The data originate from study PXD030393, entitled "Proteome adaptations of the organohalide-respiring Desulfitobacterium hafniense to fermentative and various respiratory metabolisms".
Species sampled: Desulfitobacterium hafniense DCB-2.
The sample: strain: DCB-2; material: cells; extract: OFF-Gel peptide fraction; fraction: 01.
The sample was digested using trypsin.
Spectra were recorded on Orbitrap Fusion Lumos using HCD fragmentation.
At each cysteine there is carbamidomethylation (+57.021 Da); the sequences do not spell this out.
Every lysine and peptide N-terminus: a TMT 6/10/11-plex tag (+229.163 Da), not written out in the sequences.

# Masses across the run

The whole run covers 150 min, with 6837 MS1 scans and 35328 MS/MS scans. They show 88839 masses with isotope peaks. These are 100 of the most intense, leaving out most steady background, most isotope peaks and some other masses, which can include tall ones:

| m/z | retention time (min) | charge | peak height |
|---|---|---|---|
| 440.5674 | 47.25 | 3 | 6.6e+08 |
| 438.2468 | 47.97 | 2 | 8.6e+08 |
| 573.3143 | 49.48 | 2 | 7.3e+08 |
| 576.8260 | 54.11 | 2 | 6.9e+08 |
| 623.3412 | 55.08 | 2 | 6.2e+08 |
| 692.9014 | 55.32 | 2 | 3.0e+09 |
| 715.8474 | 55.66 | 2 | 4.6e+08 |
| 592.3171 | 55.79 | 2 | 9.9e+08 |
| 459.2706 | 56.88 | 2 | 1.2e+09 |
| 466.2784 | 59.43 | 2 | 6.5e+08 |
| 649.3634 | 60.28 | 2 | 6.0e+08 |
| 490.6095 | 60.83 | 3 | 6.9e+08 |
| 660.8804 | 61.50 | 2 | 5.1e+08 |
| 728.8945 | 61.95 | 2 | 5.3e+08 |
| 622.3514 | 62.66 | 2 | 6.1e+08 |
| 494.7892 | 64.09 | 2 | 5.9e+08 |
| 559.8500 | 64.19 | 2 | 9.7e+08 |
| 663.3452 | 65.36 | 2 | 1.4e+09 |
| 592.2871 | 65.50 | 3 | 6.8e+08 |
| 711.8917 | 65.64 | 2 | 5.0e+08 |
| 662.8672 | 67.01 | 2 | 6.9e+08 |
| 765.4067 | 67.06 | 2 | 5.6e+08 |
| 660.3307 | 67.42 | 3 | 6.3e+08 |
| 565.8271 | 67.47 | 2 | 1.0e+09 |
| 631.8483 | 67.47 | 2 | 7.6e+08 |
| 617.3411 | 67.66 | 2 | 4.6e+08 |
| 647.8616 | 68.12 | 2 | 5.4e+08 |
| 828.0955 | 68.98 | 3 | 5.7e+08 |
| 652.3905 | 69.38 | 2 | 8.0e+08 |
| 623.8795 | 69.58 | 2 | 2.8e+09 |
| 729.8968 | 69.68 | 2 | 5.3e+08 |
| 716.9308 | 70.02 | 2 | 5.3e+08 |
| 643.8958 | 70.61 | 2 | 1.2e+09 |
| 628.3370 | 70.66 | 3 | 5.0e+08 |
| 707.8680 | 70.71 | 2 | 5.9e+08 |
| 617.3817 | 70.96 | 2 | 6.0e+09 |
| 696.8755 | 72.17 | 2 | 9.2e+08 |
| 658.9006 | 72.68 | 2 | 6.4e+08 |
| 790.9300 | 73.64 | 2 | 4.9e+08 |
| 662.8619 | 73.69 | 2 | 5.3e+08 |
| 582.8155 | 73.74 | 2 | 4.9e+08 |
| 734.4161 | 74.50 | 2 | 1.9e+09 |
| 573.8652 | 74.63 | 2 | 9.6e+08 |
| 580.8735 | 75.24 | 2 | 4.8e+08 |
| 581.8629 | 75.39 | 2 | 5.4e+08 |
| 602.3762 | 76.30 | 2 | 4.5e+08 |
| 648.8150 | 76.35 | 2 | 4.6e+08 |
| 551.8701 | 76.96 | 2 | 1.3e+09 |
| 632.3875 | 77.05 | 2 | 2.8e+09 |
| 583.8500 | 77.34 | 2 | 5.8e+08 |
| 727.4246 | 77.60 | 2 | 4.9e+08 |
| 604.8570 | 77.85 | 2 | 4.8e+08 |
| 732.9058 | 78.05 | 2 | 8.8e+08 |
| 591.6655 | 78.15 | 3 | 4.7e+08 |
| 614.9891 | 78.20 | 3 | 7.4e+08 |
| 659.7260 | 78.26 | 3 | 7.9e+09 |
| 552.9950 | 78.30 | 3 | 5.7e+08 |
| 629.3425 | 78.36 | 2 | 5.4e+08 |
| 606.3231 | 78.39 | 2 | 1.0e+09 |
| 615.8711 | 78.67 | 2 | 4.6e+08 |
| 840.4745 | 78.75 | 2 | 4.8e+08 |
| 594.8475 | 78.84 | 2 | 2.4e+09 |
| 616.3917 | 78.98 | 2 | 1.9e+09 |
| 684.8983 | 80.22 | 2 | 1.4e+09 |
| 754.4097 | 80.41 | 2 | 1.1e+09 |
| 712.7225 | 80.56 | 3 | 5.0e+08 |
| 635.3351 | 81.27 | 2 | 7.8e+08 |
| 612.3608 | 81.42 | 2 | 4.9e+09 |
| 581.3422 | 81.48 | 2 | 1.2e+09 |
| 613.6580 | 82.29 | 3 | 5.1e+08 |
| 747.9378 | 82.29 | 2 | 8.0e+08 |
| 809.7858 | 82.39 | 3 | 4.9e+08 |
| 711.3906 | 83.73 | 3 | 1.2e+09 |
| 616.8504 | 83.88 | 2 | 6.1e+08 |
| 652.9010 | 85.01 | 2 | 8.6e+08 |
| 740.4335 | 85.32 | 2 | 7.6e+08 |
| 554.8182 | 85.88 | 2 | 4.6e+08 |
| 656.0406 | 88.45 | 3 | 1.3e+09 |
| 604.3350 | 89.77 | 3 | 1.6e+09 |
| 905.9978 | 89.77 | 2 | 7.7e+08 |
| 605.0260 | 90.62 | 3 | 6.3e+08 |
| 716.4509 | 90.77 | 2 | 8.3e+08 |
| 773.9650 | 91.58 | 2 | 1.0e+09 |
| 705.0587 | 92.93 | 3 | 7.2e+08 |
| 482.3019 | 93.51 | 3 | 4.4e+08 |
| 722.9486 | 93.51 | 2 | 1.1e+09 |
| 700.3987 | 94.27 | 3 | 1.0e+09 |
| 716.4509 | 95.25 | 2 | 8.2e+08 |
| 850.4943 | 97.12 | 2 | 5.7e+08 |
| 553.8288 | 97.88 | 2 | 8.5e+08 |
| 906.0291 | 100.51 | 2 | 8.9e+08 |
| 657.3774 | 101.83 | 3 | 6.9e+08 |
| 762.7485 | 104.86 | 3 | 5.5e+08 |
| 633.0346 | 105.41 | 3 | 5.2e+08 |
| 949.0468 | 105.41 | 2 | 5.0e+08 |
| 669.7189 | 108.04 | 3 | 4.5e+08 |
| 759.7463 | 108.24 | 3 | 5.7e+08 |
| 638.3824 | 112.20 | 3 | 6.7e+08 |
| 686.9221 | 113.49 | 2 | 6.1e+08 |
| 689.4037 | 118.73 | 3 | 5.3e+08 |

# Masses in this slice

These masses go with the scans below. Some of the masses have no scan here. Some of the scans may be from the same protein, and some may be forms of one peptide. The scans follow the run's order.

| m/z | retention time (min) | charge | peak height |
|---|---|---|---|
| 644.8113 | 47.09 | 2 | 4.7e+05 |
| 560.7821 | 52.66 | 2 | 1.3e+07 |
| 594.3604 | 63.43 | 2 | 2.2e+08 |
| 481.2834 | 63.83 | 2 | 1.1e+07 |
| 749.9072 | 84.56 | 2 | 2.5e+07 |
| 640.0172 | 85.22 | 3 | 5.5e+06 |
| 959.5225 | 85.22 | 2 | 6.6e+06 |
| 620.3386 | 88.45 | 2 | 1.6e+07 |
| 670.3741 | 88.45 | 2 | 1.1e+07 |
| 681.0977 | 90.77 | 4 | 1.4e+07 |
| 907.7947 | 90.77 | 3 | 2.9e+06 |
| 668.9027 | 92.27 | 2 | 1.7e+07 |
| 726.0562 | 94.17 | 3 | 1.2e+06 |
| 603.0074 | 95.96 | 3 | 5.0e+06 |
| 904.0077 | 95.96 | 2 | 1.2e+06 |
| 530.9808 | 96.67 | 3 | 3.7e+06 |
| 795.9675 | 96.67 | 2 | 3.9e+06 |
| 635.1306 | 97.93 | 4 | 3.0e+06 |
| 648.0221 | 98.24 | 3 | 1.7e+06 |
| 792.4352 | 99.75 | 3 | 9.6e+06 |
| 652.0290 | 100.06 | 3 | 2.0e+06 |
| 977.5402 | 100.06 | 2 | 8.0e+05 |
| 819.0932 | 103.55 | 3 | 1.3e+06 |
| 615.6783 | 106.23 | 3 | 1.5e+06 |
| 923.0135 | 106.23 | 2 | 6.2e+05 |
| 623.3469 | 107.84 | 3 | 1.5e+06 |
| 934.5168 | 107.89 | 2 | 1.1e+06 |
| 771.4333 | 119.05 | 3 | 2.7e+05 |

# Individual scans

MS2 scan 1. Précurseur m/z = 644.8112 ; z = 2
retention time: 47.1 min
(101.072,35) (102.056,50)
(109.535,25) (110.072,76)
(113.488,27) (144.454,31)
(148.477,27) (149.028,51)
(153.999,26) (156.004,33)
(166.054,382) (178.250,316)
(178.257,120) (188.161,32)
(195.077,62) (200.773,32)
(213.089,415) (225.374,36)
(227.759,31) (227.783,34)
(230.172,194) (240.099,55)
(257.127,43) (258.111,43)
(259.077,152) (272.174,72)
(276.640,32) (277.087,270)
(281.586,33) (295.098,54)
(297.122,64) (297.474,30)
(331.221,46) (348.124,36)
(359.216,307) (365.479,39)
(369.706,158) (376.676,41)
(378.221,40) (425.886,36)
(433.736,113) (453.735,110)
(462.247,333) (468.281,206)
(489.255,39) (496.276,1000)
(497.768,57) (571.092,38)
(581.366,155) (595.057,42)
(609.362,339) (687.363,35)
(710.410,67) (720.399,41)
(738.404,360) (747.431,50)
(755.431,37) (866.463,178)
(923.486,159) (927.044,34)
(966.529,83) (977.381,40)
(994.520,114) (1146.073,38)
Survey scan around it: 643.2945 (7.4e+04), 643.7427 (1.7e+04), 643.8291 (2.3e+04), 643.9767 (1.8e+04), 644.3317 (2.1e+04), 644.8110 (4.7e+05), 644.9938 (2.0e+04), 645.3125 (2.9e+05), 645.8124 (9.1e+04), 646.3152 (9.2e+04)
Peptide call: EHIEQGAEM[+15.9949], probability 99%
From: Molybdopterin molybdenumtransferase (Dhaf_2761, B8FWH4)
Peak assignments: imm. Q at 101.07 | imm. E at 102.06 | imm. H at 110.07 | y1 at 166.05 | tag ion at 230.17 | internal EQ-18 at 240.10 | internal QGA at 257.13 | internal EQ at 258.11 | y2-18 at 277.09 | y2 at 295.10 | a1 at 331.22 | y3-18 at 348.12 | b1 at 359.22 | b4(2+) at 369.71 | b5(2+) at 433.74 | b6-17(2+) at 453.74 | b6(2+) at 462.25 | a2 at 468.28 | b7-17(2+) at 489.26 | b2 at 496.28 | b7(2+) at 497.77 | a3 at 581.37 | b3 at 609.36 | a4 at 710.41 | b4-18 at 720.40 | b4 at 738.40 | b5 at 866.46 | b6 at 923.49 | a7 at 966.53 | b7 at 994.52

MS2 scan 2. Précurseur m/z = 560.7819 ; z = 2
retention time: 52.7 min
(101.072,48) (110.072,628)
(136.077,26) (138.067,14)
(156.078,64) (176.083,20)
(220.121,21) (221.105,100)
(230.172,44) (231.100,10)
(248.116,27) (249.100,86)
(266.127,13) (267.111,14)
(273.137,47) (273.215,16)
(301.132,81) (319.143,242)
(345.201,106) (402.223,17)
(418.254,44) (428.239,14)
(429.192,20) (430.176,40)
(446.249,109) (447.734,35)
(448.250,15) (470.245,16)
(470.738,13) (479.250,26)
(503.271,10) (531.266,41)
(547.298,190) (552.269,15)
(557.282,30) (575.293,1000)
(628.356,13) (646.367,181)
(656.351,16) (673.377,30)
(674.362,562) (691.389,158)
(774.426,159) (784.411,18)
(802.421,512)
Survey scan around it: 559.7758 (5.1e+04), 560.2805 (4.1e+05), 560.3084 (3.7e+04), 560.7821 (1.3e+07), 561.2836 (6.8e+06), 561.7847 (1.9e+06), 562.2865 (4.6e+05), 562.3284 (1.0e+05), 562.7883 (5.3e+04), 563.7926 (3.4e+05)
Peptide call: DTEVQHY, probability 99%
From: ABC transporter related (Dhaf_4465, B8FVR6)
Peak assignments: imm. Q at 101.07 | imm. H at 110.07 | imm. Y at 136.08 | tag ion at 230.17 | internal TE at 231.10 | internal QH at 266.13 | y2-18 at 301.13 | y2 at 319.14 | b1 at 345.20 | a2 at 418.25 | b2-18 at 428.24 | y3-18 at 429.19 | y3-17 at 430.18 | b2 at 446.25 | b6(2+) at 470.25 | a3 at 547.30 | p-17(2+) at 552.27 | b3-18 at 557.28 | b3 at 575.29 | a4 at 646.37 | b4-18 at 656.35 | b4 at 674.36 | a5 at 774.43 | b5-18 at 784.41 | b5 at 802.42

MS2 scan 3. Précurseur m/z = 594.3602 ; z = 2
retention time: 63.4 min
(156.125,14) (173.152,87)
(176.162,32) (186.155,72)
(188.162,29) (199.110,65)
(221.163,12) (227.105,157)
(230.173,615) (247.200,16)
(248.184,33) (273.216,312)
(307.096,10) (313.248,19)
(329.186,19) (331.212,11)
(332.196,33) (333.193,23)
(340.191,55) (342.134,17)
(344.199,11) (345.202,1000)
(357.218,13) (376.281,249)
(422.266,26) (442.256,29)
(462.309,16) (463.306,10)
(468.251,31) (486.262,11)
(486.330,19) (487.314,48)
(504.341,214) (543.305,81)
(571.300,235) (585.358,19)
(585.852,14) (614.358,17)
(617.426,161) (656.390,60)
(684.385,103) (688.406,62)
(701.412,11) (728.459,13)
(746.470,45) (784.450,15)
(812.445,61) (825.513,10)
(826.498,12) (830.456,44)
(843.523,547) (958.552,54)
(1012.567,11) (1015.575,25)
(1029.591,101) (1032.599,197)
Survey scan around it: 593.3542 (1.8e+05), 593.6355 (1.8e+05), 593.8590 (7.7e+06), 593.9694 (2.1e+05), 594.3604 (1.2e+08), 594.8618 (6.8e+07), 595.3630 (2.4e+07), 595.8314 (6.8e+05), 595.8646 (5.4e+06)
Peptide call: N[+0.9840]PELAGK, probability 99%
From: DUF169 domain-containing protein (Dhaf_2252, B8FSS2)
Peak assignments: internal PE-28 at 199.11 | internal PE at 227.11 | tag ion at 230.17 | internal PEL at 340.19 | b1 at 345.20 | y1 at 376.28 | y6(2+) at 422.27 | b2 at 442.26 | internal PELAG at 468.25 | y3-18 at 486.33 | y3-17 at 487.31 | y3 at 504.34 | a3 at 543.31 | b3 at 571.30 | p-18(2+) at 585.36 | p-17(2+) at 585.85 | y4 at 617.43 | a4 at 656.39 | b4 at 684.39 | y5-18 at 728.46 | y5 at 746.47 | a6 at 784.45 | b6 at 812.45 | y6-18 at 825.51 | y6-17 at 826.50 | y6 at 843.52

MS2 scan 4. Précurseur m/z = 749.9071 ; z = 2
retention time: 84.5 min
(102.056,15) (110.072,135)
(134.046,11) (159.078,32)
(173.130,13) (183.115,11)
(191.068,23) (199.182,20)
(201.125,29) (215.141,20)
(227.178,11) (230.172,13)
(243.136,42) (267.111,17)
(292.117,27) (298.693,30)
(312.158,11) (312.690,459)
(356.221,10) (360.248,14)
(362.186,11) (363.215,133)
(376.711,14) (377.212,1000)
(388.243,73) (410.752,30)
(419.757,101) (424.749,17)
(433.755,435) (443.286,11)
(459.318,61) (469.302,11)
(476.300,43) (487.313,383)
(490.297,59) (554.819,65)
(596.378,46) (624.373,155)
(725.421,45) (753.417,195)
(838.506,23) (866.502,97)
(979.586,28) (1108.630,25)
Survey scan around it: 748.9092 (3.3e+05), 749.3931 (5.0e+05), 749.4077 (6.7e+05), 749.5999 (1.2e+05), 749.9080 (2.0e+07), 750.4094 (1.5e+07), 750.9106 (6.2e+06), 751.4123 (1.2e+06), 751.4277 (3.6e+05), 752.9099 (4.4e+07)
Peptide call: GTVHELIEVTGD, probability 99%
From: Addiction module antitoxin, RelB/DinJ family (Dhaf_2606, B8FVC4)
Peak assignments: imm. E at 102.06 | imm. H at 110.07 | y1 at 134.05 | internal TG at 159.08 | internal TV-28 at 173.13 | internal TV-18 at 183.12 | y2 at 191.07 | internal LI-28 at 199.18 | internal TV at 201.13 | internal EL-28 at 215.14 | internal LI at 227.18 | tag ion at 230.17 | internal EL at 243.14 | internal HE at 267.11 | y3 at 292.12 | internal ELI at 356.22 | a2 at 360.25 | b2 at 388.24 | b6-18(2+) at 424.75 | b6(2+) at 433.76 | a3 at 459.32 | b3-18 at 469.30 | b3 at 487.31 | b7(2+) at 490.30 | b8(2+) at 554.82 | a4 at 596.38 | b4 at 624.37 | a5 at 725.42 | b5 at 753.42 | a6 at 838.51 | b6 at 866.50 | b7 at 979.59 | b8 at 1108.63

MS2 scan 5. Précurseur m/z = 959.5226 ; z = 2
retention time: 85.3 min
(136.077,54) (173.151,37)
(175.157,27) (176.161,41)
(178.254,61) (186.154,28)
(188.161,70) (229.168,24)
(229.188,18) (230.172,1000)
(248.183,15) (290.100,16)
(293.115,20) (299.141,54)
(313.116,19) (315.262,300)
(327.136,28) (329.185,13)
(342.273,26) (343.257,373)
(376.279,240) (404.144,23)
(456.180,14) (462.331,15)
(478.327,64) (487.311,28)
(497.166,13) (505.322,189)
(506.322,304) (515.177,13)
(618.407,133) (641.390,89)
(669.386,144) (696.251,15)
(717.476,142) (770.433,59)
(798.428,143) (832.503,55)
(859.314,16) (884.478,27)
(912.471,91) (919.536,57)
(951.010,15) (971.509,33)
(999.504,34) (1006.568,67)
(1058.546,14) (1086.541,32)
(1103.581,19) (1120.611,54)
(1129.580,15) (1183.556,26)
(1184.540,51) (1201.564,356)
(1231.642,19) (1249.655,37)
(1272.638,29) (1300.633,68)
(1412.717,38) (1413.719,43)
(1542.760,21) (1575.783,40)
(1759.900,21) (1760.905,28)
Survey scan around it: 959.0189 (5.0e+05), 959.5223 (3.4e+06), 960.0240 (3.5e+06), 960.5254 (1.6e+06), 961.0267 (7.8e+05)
Peptide call: IYYENSSDVIEK, probability 99%
From: ABC transporter related (Dhaf_4465, B8FVR6)
Peak assignments: imm. Y at 136.08 | tag ion at 230.17 | internal SSD at 290.10 | internal YE at 293.12 | internal YY-28 at 299.14 | a1 at 315.26 | internal YY at 327.14 | b1 at 343.26 | y1 at 376.28 | internal NSSD at 404.14 | internal YYE at 456.18 | a2 at 478.33 | y2-18 at 487.31 | y2 at 505.32 | b2 at 506.32 | y3 at 618.41 | a3 at 641.39 | b3 at 669.39 | y4 at 717.48 | a4 at 770.43 | b4 at 798.43 | y5 at 832.50 | a5 at 884.48 | b5 at 912.47 | y6 at 919.54 | p-17(2+) at 951.01 | a6 at 971.51 | b6 at 999.50 | y7 at 1006.57 | a7 at 1058.55 | b7 at 1086.54 | y8-17 at 1103.58 | y8 at 1120.61 | b8-18 at 1183.56 | b8-17 at 1184.54 | b8 at 1201.56 | y9-18 at 1231.64 | y9 at 1249.66 | a9 at 1272.64 | b9 at 1300.63 | y10 at 1412.72 | b10 at 1413.72 | b11 at 1542.76 | y11 at 1575.78

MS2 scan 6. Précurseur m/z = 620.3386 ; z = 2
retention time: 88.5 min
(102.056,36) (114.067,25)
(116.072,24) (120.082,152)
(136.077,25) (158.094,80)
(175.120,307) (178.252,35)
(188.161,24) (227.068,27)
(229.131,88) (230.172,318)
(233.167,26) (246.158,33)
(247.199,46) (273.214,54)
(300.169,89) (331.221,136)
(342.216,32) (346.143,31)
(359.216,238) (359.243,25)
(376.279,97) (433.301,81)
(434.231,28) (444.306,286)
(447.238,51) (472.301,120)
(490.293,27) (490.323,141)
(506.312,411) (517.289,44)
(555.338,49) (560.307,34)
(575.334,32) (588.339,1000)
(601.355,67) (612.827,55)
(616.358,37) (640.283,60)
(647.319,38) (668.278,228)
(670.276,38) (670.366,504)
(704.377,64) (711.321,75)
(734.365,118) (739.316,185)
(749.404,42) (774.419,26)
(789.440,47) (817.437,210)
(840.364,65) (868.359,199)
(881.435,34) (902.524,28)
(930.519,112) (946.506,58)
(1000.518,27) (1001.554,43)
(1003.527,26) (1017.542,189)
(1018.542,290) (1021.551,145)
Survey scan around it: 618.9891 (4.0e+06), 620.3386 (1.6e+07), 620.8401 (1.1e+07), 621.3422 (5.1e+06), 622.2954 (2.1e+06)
Peptide call: EIM[+15.9949]DFLAR, probability 99%
From: ABC transporter related (Dhaf_4465, B8FVR6)
Peak assignments: imm. E at 102.06 | imm. F at 120.08 | y1-17 at 158.09 | y1 at 175.12 | y2-17 at 229.13 | tag ion at 230.17 | y2 at 246.16 | a1 at 331.22 | y3-17 at 342.22 | b1 at 359.22 | y3 at 359.24 | a2 at 444.31 | b2 at 472.30 | y4 at 506.31 | b3-64 at 555.34 | p-64(2+) at 588.34 | b4-64 at 670.37 | y6-64 at 704.38 | b4 at 734.37 | b5-64 at 817.44 | b5 at 881.44 | b6-64 at 930.52 | b7-64 at 1001.55

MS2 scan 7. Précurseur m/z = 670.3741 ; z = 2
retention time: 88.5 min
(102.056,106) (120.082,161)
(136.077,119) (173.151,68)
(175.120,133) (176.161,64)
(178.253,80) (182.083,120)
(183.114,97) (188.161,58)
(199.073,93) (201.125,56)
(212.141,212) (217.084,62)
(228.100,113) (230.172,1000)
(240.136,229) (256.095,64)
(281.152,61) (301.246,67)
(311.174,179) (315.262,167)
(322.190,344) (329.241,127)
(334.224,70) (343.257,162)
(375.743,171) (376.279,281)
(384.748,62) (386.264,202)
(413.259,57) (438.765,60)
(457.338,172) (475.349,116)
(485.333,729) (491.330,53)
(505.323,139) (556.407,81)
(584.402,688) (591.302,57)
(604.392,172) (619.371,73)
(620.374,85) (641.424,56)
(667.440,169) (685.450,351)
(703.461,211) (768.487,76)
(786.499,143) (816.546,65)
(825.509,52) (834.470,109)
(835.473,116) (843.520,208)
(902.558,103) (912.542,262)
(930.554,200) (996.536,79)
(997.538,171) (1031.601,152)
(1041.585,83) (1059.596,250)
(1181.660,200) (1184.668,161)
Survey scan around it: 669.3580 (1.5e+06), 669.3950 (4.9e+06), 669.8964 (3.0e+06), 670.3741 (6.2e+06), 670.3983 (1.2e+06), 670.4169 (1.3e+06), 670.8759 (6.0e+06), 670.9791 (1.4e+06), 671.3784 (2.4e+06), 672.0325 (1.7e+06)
Peptide call: VGVVTTGSEVY, probability 99%
From: Molybdopterin molybdenumtransferase (Dhaf_2761, B8FWH4)
Peak assignments: imm. E at 102.06 | imm. Y at 136.08 | y1 at 182.08 | tag ion at 230.17 | y2 at 281.15 | a1 at 301.25 | b1 at 329.24 | b2 at 386.26 | a3 at 457.34 | b3 at 485.33 | a4 at 556.41 | b4 at 584.40 | b5-18 at 667.44 | b5 at 685.45 | b6-18 at 768.49 | b6 at 786.50 | b7-18 at 825.51 | b7 at 843.52 | a8 at 902.56 | b8-18 at 912.54 | b8 at 930.55 | a9 at 1031.60 | b9-18 at 1041.59 | b9 at 1059.60

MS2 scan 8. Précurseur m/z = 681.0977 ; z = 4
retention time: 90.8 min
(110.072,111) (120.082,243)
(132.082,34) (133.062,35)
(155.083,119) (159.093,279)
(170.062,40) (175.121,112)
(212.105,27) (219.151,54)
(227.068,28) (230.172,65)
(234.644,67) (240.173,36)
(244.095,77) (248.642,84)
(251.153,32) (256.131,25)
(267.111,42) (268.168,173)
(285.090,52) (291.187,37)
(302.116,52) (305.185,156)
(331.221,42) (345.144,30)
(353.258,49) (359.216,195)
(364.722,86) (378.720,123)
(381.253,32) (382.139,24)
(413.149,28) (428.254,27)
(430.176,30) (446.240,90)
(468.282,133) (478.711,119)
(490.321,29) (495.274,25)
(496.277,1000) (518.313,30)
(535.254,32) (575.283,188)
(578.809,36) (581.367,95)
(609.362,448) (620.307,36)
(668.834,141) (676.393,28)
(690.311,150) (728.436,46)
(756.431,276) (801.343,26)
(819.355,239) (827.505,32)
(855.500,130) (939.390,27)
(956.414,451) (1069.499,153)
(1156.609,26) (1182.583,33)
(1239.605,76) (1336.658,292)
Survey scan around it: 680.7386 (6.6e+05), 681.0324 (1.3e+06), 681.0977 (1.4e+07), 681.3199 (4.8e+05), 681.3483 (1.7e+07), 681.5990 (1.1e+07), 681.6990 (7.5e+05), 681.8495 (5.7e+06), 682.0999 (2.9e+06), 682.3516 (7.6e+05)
Peptide call: EHIFVWDQTPGLIHEDEAAER, probability 99%
From: Molybdopterin molybdenumtransferase (Dhaf_2761, B8FWH4)
Peak assignments: imm. H at 110.07 | imm. F at 120.08 | internal PG at 155.08 | imm. W at 159.09 | y1 at 175.12 | tag ion at 230.17 | internal DQ at 244.10 | b2(2+) at 248.64 | internal HI at 251.15 | internal TPG at 256.13 | internal HE at 267.11 | internal PGL at 268.17 | internal WD at 302.12 | b3(2+) at 305.19 | a1 at 331.22 | internal DQT at 345.14 | b1 at 359.22 | b4(2+) at 378.72 | internal PGLI at 381.25 | internal HED at 382.14 | b5(2+) at 428.25 | internal WDQ at 430.18 | y4 at 446.24 | a2 at 468.28 | y8(2+) at 478.71 | b2 at 496.28 | internal PGLIH at 518.31 | y9(2+) at 535.25 | y5 at 575.28 | b7(2+) at 578.81 | a3 at 581.37 | b3 at 609.36 | y11(2+) at 620.31 | y12(2+) at 668.83 | y6 at 690.31 | a4 at 728.44 | b4 at 756.43 | y7-18 at 801.34 | y7 at 819.36 | a5 at 827.51 | b5 at 855.50 | y8-17 at 939.39 | y8 at 956.41 | y9 at 1069.50 | b7 at 1156.61 | y10 at 1182.58 | y11 at 1239.61 | y12 at 1336.66

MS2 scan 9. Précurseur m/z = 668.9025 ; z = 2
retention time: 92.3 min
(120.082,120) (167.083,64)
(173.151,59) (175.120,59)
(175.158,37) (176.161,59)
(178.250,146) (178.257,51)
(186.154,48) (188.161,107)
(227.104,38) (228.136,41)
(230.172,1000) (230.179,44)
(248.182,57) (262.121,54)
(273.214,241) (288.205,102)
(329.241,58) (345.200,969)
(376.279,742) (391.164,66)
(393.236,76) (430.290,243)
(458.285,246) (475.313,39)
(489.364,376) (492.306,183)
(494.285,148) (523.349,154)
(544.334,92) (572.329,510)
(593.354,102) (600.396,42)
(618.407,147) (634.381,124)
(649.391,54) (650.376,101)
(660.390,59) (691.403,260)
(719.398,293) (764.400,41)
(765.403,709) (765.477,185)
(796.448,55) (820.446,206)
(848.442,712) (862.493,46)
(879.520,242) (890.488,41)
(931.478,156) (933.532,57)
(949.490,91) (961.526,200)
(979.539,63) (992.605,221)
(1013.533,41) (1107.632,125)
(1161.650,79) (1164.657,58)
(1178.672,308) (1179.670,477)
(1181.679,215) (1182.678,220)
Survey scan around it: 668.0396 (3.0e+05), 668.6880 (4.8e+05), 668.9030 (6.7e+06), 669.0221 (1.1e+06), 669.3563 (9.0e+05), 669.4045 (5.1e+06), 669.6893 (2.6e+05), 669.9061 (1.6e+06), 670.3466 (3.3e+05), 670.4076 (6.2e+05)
Peptide call: DINFEIK, probability 99%
From: ABC transporter related (Dhaf_4465, B8FVR6)
Peak assignments: imm. F at 120.08 | internal IN at 228.14 | tag ion at 230.17 | internal NF at 262.12 | b1 at 345.20 | y1 at 376.28 | internal NFE at 391.16 | a2 at 430.29 | b2 at 458.29 | y2 at 489.36 | a3 at 544.33 | b3 at 572.33 | y3-18 at 600.40 | y3 at 618.41 | p-17(2+) at 660.39 | a4 at 691.40 | b4 at 719.40 | y4 at 765.48 | a5 at 820.45 | b5 at 848.44 | y5-17 at 862.49 | y5 at 879.52 | a6 at 933.53 | b6 at 961.53 | y6 at 992.61

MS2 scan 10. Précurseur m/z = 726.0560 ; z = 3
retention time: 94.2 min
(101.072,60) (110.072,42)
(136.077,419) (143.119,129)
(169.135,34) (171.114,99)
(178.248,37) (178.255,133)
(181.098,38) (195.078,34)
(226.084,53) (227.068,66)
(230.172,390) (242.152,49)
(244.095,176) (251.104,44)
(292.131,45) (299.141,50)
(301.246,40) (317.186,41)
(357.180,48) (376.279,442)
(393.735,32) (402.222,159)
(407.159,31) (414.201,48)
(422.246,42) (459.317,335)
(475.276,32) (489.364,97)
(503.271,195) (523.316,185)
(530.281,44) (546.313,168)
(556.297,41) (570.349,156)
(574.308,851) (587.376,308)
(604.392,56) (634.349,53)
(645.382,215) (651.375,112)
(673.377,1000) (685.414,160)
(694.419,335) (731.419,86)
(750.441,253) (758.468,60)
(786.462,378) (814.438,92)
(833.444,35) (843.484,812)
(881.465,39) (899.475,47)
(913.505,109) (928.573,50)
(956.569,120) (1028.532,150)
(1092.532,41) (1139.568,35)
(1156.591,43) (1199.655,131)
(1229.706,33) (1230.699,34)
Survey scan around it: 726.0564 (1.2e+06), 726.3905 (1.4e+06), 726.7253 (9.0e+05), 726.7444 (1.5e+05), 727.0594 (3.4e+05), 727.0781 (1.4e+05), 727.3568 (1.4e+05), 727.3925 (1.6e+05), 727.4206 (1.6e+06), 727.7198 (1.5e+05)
Peptide call: GDTAVLGLQDYYQM[+15.9949]K, probability 99%
From: Antitoxin (Dhaf_1690, B8FPS2)
Peak assignments: imm. Q at 101.07 | imm. Y at 136.08 | internal AV-28 at 143.12 | internal AV at 171.11 | tag ion at 230.17 | internal LQ at 242.15 | internal QD at 244.10 | internal YQ at 292.13 | internal LQD at 357.18 | y1 at 376.28 | b2 at 402.22 | internal QDY at 407.16 | internal GLQD at 414.20 | y2-64 at 459.32 | a3 at 475.28 | b3 at 503.27 | y2 at 523.32 | a4 at 546.31 | b4-18 at 556.30 | b4 at 574.31 | y3-64 at 587.38 | y3-17 at 634.35 | a5 at 645.38 | y3 at 651.38 | b5 at 673.38 | y4-64 at 750.44 | a6 at 758.47 | b6 at 786.46 | y4 at 814.44 | b7 at 843.48 | y5-64 at 913.51 | a8 at 928.57 | b8 at 956.57 | y6-64 at 1028.53 | y6 at 1092.53 | y7-64 at 1156.59 | b10 at 1199.66

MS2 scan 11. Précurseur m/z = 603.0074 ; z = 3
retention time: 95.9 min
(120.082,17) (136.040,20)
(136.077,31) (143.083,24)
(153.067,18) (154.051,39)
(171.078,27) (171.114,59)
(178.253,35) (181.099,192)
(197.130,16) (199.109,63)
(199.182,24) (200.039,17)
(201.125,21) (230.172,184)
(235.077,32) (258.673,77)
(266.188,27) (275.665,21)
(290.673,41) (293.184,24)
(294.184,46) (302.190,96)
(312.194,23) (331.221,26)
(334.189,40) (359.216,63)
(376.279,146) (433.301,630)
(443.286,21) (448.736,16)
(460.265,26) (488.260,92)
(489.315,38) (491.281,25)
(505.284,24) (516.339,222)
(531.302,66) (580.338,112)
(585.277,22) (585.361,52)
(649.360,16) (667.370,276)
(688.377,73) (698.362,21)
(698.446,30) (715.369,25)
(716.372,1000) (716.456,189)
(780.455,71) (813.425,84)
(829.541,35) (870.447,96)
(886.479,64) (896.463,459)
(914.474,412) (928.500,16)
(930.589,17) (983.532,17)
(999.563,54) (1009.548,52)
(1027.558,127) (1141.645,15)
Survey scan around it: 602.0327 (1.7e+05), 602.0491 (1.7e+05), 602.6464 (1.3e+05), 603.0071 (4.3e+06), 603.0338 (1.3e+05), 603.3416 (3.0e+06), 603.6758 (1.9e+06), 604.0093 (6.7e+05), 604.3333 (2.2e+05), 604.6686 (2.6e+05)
Peptide call: EEDIPTLLSM[+15.9949]GK, probability 99%
From: Molybdopterin molybdenumtransferase (Dhaf_2761, B8FWH4)
Peak assignments: internal PT-28 at 171.11 | internal PT-18 at 181.10 | internal PT at 199.11 | internal LS at 201.13 | tag ion at 230.17 | internal SM[+15.9949] at 235.08 | y3-64(2+) at 258.67 | y3(2+) at 290.67 | internal IPT-18 at 294.18 | y4-64(2+) at 302.19 | internal IPT at 312.19 | a1 at 331.22 | y4(2+) at 334.19 | b1 at 359.22 | y1 at 376.28 | y2 at 433.30 | a2 at 460.27 | b2 at 488.26 | y3-64 at 516.34 | y3 at 580.34 | b3-18 at 585.28 | y4-18 at 649.36 | y4 at 667.37 | a4 at 688.38 | b4-18 at 698.36 | b4 at 716.37 | y5-64 at 716.46 | y5 at 780.46 | b5 at 813.43 | y6-64 at 829.54 | a6 at 886.48 | b6-18 at 896.46 | b6 at 914.47 | y7-64 at 930.59 | a7 at 999.56 | b7-18 at 1009.55 | b7 at 1027.56

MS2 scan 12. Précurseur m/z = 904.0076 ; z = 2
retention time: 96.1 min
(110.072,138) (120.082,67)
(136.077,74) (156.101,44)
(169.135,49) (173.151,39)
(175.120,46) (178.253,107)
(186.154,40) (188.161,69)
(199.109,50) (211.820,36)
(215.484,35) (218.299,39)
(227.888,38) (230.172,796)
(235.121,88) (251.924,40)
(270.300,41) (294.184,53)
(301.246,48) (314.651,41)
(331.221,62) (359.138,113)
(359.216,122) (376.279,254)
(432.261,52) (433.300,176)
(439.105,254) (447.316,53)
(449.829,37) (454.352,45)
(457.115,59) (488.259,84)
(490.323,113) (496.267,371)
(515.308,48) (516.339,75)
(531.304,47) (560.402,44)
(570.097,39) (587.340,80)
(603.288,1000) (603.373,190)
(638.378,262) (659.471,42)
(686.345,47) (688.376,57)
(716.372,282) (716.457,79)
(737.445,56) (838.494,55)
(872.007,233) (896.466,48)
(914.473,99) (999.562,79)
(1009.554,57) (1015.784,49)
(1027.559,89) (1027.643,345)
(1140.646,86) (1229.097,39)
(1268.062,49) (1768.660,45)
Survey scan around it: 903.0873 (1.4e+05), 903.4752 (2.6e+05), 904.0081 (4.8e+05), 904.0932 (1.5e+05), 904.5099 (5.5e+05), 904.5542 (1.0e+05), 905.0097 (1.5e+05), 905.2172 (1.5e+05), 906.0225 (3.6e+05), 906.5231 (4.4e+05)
Same neutral mass as scan 11, at another charge and at about the same time. The peaks in common include scan 11's b1, b2, b4, b6, b7, y1 and y2.
Peptide call: EEDIPTLLSM[+15.9949]GK, probability 99%
From: Molybdopterin molybdenumtransferase (Dhaf_2761, B8FWH4)
Peak assignments: tag ion at 230.17 | a1 at 331.22 | b1 at 359.22 | y1 at 376.28 | y2 at 433.30 | b2 at 488.26 | y3-64 at 516.34 | b3 at 603.29 | y4-64 at 603.37 | a4 at 688.38 | b4 at 716.37 | y5-64 at 716.46 | p-64(2+) at 872.01 | b6-18 at 896.47 | b6 at 914.47 | a7 at 999.56 | b7-18 at 1009.55 | b7 at 1027.56 | y8-64 at 1027.64 | b8 at 1140.65

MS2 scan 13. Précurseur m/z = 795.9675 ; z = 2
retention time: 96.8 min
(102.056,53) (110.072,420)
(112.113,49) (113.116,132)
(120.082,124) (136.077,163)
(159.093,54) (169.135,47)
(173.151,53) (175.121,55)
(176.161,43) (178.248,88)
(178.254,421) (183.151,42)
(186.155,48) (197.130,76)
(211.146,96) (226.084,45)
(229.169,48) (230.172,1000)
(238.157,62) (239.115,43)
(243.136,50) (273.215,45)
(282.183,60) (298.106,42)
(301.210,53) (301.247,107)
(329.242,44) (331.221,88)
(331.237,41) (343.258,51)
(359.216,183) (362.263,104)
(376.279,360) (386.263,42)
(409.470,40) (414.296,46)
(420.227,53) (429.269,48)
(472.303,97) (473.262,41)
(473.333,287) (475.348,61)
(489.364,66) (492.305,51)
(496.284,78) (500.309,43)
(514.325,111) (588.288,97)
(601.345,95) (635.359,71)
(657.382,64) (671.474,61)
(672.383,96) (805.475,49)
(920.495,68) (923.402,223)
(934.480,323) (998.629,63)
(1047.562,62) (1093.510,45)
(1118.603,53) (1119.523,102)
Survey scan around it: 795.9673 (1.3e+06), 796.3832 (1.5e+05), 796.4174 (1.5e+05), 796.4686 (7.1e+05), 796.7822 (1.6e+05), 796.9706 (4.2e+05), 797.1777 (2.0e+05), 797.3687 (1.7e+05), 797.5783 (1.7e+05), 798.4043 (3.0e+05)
Peptide call: EIEAFDIAPK, probability 99%
From: Beta-lactamase domain protein (Dhaf_1031, B8FZL7)
Peak assignments: imm. E at 102.06 | imm. F at 120.08 | tag ion at 230.17 | internal IAP at 282.18 | a1 at 331.22 | b1 at 359.22 | y1 at 376.28 | b2 at 472.30 | y2 at 473.33 | b3 at 601.35 | b4 at 672.38 | b6 at 934.48 | b7 at 1047.56 | b8 at 1118.60

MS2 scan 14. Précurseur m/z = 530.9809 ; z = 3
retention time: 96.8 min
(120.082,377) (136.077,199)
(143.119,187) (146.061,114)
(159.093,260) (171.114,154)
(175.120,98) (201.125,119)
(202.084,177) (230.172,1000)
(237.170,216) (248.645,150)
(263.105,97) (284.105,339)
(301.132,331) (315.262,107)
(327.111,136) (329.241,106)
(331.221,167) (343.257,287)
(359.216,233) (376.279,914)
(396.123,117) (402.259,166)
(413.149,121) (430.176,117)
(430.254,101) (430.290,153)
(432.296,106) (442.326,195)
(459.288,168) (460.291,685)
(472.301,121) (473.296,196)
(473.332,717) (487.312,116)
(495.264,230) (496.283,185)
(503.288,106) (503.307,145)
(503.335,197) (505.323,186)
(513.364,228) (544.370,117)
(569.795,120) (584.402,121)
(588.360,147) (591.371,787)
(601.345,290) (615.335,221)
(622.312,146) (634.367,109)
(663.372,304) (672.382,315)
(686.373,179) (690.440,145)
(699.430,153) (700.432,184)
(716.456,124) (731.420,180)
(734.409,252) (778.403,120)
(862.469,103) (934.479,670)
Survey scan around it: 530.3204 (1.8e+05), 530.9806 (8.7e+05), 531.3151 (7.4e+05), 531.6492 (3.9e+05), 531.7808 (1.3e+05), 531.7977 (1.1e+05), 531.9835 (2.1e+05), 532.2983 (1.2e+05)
Same neutral mass as scan 13, in a different charge state and at about the same time. The peaks in common include scan 13's b1, b2, b3, b4, b6, y1 and y2.
Peptide call: EIEAFDIAPK, probability 99%
From: Beta-lactamase domain protein (Dhaf_1031, B8FZL7)
Peak assignments: imm. F at 120.08 | tag ion at 230.17 | y2(2+) at 237.17 | a1 at 331.22 | b1 at 359.22 | y1 at 376.28 | b2 at 472.30 | y2 at 473.33 | y3 at 544.37 | b3 at 601.35 | b4 at 672.38 | b6 at 934.48

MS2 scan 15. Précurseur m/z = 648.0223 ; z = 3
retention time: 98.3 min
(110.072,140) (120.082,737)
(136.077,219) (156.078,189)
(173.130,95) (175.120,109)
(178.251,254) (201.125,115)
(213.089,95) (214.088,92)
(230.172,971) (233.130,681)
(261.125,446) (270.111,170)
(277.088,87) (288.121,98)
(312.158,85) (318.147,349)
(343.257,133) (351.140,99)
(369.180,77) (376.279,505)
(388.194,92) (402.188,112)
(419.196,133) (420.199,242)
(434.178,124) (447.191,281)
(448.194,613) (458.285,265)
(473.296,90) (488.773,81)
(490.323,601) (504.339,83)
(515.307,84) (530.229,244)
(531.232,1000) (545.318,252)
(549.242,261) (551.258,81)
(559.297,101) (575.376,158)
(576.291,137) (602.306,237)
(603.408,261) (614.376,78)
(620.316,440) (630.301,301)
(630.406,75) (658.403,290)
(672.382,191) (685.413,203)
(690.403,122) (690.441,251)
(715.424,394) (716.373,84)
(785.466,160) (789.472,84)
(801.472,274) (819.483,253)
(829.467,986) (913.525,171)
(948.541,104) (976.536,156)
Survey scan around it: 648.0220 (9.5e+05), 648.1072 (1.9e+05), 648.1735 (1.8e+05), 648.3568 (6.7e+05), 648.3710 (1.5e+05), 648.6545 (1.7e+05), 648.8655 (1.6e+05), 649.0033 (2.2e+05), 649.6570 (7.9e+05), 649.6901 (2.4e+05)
Peptide call: IDSLGNFM[+15.9949]ESLNK, probability 99%
From: Beta-lactamase domain protein (Dhaf_1031, B8FZL7)
Peak assignments: imm. F at 120.08 | tag ion at 230.17 | b1 at 343.26 | y1 at 376.28 | b2 at 458.29 | y2-17 at 473.30 | y2 at 490.32 | b3 at 545.32 | y3 at 603.41 | a4 at 630.41 | b4 at 658.40 | y4 at 690.44 | b5 at 715.42 | y5-18 at 801.47 | y5 at 819.48 | b6 at 829.47 | a7 at 948.54 | b7 at 976.54

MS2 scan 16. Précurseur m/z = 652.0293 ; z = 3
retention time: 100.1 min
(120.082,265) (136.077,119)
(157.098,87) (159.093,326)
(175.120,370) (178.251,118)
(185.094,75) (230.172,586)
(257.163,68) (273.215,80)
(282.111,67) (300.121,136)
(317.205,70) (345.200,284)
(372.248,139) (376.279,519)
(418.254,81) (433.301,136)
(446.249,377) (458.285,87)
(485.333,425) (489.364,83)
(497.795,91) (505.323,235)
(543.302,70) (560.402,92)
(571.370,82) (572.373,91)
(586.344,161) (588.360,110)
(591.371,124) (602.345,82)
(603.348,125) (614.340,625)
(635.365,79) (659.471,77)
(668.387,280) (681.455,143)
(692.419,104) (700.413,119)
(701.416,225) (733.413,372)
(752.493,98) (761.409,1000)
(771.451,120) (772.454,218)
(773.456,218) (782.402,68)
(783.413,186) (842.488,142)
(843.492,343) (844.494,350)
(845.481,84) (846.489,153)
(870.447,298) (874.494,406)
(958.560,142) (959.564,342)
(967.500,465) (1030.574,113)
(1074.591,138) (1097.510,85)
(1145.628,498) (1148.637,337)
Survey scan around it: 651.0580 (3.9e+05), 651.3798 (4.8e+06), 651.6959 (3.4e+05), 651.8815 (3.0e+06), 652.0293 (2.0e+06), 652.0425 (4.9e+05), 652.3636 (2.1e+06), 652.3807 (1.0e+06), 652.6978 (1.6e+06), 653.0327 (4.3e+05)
Peptide call: SEPAFLLPSDYEK, probability 99%
From: ABC transporter related (Dhaf_4465, B8FVR6)
Peak assignments: imm. F at 120.08 | imm. Y at 136.08 | tag ion at 230.17 | internal PSD-18 at 282.11 | internal PSD at 300.12 | b1 at 317.21 | y1 at 376.28 | a2 at 418.25 | b2 at 446.25 | y2 at 505.32 | b3 at 543.30 | a4 at 586.34 | b4 at 614.34 | y3 at 668.39 | a5 at 733.41 | b5 at 761.41 | y4 at 783.41 | y5 at 870.45 | b6 at 874.49 | y6 at 967.50

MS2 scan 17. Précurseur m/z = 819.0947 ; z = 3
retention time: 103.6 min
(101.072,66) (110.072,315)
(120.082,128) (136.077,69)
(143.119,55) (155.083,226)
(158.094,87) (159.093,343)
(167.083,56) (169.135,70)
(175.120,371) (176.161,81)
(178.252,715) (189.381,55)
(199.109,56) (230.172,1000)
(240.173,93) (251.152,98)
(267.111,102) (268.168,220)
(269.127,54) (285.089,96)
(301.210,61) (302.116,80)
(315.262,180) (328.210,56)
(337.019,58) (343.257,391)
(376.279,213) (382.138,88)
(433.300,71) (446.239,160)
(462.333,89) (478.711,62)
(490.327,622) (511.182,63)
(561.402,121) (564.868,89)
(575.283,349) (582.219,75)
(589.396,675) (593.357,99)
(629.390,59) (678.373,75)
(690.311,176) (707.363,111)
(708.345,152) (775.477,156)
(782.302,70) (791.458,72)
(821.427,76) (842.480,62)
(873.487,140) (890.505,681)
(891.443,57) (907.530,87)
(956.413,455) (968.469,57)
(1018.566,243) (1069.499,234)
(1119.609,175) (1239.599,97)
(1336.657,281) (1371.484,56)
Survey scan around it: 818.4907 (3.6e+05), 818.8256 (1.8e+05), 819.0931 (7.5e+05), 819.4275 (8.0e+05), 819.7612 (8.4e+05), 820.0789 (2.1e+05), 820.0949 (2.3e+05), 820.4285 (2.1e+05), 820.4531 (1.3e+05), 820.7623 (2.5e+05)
Compared with scan 8, the neutral mass is about 266.10 Da lighter. The peaks in common include scan 8's y4, y5, y6, y8, y8(2+), y9, y11 and y12. Shifted by that mass: scan 8's b3 to 343.26 (b1 here), b4 to 490.33 (b2 here), b5 to 589.40 (b3 here), b7 to 890.51 (b5 here).
Peptide call: IFVWDQTPGLIHEDEAAER, probability 99%
From: Molybdopterin molybdenumtransferase (Dhaf_2761, B8FWH4)
Peak assignments: imm. Q at 101.07 | imm. H at 110.07 | imm. F at 120.08 | internal PG at 155.08 | y1-17 at 158.09 | imm. W at 159.09 | y1 at 175.12 | internal TP at 199.11 | tag ion at 230.17 | internal IH at 251.15 | internal HE at 267.11 | internal PGL at 268.17 | internal WD at 302.12 | a1 at 315.26 | b1 at 343.26 | internal HED at 382.14 | y4 at 446.24 | a2 at 462.33 | y8(2+) at 478.71 | b2 at 490.33 | internal HEDE at 511.18 | a3 at 561.40 | y5 at 575.28 | b3 at 589.40 | y6 at 690.31 | b4 at 775.48 | b5 at 890.51 | y8 at 956.41 | b6 at 1018.57 | y9 at 1069.50 | b7 at 1119.61 | y11 at 1239.60 | y12 at 1336.66

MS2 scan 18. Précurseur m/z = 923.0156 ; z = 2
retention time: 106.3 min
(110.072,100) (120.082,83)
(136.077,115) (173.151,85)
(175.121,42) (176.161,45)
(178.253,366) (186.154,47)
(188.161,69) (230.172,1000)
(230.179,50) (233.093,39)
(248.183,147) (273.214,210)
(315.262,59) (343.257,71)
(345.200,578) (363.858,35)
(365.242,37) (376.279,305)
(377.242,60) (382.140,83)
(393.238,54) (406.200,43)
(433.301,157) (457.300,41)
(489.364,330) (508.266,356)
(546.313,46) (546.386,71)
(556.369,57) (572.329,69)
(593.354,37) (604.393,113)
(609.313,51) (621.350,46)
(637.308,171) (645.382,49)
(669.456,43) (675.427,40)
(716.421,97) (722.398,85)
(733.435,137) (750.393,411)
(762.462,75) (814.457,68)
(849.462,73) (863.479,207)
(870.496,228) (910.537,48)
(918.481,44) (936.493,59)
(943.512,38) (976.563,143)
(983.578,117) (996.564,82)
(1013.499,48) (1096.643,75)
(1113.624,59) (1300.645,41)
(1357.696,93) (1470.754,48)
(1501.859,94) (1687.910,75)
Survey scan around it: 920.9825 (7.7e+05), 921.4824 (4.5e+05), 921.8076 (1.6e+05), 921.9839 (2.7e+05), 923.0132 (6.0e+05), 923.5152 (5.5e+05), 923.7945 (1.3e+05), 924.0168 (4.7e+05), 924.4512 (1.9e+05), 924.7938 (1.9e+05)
Peptide call: YDEIVSFSELGK, probability 99%
From: ABC transporter related (Dhaf_4465, B8FVR6)
Peak assignments: imm. F at 120.08 | imm. Y at 136.08 | tag ion at 230.17 | a1 at 365.24 | y1 at 376.28 | b1 at 393.24 | y2 at 433.30 | b2 at 508.27 | y3 at 546.39 | a3 at 609.31 | b3 at 637.31 | y4 at 675.43 | a4 at 722.40 | b4 at 750.39 | y5 at 762.46 | b5 at 849.46 | b6-18 at 918.48 | b6 at 936.49 | y7 at 996.56

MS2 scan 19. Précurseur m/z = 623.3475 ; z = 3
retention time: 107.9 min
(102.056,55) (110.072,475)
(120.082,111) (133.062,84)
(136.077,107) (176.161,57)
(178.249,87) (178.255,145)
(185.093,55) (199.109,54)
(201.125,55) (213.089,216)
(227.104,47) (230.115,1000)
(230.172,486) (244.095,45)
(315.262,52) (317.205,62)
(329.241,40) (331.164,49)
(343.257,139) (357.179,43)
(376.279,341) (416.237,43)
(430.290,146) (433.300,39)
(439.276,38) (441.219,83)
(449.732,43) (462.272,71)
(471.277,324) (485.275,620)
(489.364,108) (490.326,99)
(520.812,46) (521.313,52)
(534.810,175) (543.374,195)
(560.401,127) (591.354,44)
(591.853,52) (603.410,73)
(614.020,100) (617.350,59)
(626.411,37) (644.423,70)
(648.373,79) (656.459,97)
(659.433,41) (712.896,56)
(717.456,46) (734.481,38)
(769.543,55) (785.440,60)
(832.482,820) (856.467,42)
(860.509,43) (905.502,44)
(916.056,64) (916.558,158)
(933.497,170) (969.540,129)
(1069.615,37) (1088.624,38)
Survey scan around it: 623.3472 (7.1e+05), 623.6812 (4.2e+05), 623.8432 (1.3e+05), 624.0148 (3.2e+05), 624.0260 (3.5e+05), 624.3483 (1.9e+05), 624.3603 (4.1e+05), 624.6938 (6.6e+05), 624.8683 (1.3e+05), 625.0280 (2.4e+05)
Peptide call: LFLGGDHVLNEITPN, probability 99%
From: Beta-lactamase domain protein (Dhaf_1031, B8FZL7)
Peak assignments: imm. E at 102.06 | imm. H at 110.07 | imm. F at 120.08 | y1 at 133.06 | internal TP at 199.11 | y2-17 at 213.09 | y2 at 230.12 | tag ion at 230.17 | internal NE at 244.10 | a1 at 315.26 | y3 at 331.16 | b1 at 343.26 | internal LNE at 357.18 | b7(2+) at 485.28 | b2 at 490.33 | b8(2+) at 534.81 | b9(2+) at 591.35 | b9(2+) 13C at 591.85 | b3 at 603.41 | b10(2+) at 648.37 | b11(2+) at 712.90 | b5 at 717.46 | b6 at 832.48 | b7 at 969.54

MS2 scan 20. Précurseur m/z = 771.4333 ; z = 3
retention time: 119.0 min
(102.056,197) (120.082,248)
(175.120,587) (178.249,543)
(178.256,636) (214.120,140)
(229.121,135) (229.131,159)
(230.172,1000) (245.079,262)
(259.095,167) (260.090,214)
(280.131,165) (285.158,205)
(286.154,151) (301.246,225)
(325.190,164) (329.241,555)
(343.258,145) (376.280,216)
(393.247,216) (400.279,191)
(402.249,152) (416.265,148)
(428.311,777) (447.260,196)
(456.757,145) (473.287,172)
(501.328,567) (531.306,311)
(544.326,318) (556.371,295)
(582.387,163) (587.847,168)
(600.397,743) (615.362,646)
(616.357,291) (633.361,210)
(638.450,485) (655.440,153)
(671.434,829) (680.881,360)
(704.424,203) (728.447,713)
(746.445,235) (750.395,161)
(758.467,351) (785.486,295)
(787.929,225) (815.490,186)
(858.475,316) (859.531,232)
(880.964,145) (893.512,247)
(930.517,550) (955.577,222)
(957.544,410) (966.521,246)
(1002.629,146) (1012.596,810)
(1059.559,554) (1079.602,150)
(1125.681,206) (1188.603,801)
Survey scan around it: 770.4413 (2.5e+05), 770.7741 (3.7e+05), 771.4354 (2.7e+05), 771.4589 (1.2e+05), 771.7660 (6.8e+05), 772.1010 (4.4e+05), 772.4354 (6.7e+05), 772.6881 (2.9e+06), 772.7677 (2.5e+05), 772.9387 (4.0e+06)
Peptide call: VVPLM[+15.9949]IDENVVIEAEGIAR, probability 90%
From: Molybdopterin molybdenumtransferase (Dhaf_2761, B8FWH4)
Peak assignments: imm. E at 102.06 | y1 at 175.12 | y2-17 at 229.13 | tag ion at 230.17 | a1 at 301.25 | b1 at 329.24 | y4 at 416.27 | b2 at 428.31 | b4 at 638.45 | b5 at 785.49 | y8 at 858.48 | y9 at 957.54
Probable co-eluting peptide: VATVASGDEEIGNLIAAAVQR (3+), giving b2 at 400.28 | y3 at 402.25 | y4 at 473.29 | b3 at 501.33 | y5 at 544.33 | b4 at 600.40 | y6 at 615.36 | b5 at 671.43 | y7 at 728.45 | b6 at 758.47 | b7 at 815.49 | b8 at 930.52 | y9 at 955.58 | y10 at 1012.60 | b9 at 1059.56 | y11 at 1125.68 | b10 at 1188.60

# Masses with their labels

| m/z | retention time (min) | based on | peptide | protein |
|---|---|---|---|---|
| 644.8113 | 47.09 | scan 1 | EHIEQGAEM[+15.9949] | Molybdopterin molybdenumtransferase (B8FWH4) |
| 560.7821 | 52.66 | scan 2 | DTEVQHY | ABC transporter related (B8FVR6) |
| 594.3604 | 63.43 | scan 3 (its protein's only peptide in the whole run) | N[+0.9840]PELAGK | DUF169 domain-containing protein (B8FSS2) (rests on one peptide) |
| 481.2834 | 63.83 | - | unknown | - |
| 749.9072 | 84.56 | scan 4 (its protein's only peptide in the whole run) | GTVHELIEVTGD | Addiction module antitoxin, RelB/DinJ family (B8FVC4) (rests on one peptide) |
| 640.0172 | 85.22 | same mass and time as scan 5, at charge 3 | IYYENSSDVIEK | ABC transporter related (B8FVR6) |
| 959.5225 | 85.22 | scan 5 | IYYENSSDVIEK | ABC transporter related (B8FVR6) |
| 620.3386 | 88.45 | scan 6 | EIM[+15.9949]DFLAR | ABC transporter related (B8FVR6) |
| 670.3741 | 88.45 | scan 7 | VGVVTTGSEVY | Molybdopterin molybdenumtransferase (B8FWH4) |
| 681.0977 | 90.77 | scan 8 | EHIFVWDQTPGLIHEDEAAER | Molybdopterin molybdenumtransferase (B8FWH4) |
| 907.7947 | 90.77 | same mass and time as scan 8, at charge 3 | EHIFVWDQTPGLIHEDEAAER | Molybdopterin molybdenumtransferase (B8FWH4) |
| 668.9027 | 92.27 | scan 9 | DINFEIK | ABC transporter related (B8FVR6) |
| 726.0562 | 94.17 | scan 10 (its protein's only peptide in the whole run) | GDTAVLGLQDYYQM[+15.9949]K | Antitoxin (B8FPS2) (rests on one peptide) |
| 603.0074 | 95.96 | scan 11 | EEDIPTLLSM[+15.9949]GK | Molybdopterin molybdenumtransferase (B8FWH4) |
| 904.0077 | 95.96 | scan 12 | EEDIPTLLSM[+15.9949]GK | Molybdopterin molybdenumtransferase (B8FWH4) |
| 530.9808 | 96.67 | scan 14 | EIEAFDIAPK | Beta-lactamase domain protein (B8FZL7) |
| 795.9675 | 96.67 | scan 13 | EIEAFDIAPK | Beta-lactamase domain protein (B8FZL7) |
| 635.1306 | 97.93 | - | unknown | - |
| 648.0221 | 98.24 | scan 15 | IDSLGNFM[+15.9949]ESLNK | Beta-lactamase domain protein (B8FZL7) |
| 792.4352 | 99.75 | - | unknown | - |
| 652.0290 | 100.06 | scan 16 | SEPAFLLPSDYEK | ABC transporter related (B8FVR6) |
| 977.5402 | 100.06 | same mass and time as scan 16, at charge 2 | SEPAFLLPSDYEK | ABC transporter related (B8FVR6) |
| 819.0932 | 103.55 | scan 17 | IFVWDQTPGLIHEDEAAER | Molybdopterin molybdenumtransferase (B8FWH4) |
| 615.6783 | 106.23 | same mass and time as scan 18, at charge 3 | YDEIVSFSELGK | ABC transporter related (B8FVR6) |
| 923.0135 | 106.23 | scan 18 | YDEIVSFSELGK | ABC transporter related (B8FVR6) |
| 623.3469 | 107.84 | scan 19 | LFLGGDHVLNEITPN | Beta-lactamase domain protein (B8FZL7) |
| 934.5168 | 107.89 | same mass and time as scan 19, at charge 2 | LFLGGDHVLNEITPN | Beta-lactamase domain protein (B8FZL7) |
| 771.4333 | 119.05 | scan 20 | VVPLM[+15.9949]IDENVVIEAEGIAR | Molybdopterin molybdenumtransferase (B8FWH4) |

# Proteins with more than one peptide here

- Scans 1, 7, 8, 11, 12, 17 and 20: 6 peptides of Molybdopterin molybdenumtransferase (Dhaf_2761, B8FWH4). These scans cover residues 39-71, 139-157, 174-184 and 226-234 of its 340 residues.
- Scans 2, 5, 6, 9, 16 and 18: 6 peptides of ABC transporter related (Dhaf_4465, B8FVR6). These scans cover residues 49-55, 132-143, 407-419, 516-527, 601-608 and 643-649 of its 649 residues.
- Scans 13, 14, 15 and 19: 3 peptides of Beta-lactamase domain protein (Dhaf_1031, B8FZL7). These scans cover residues 128-137, 180-194 and 202-214 of its 323 residues.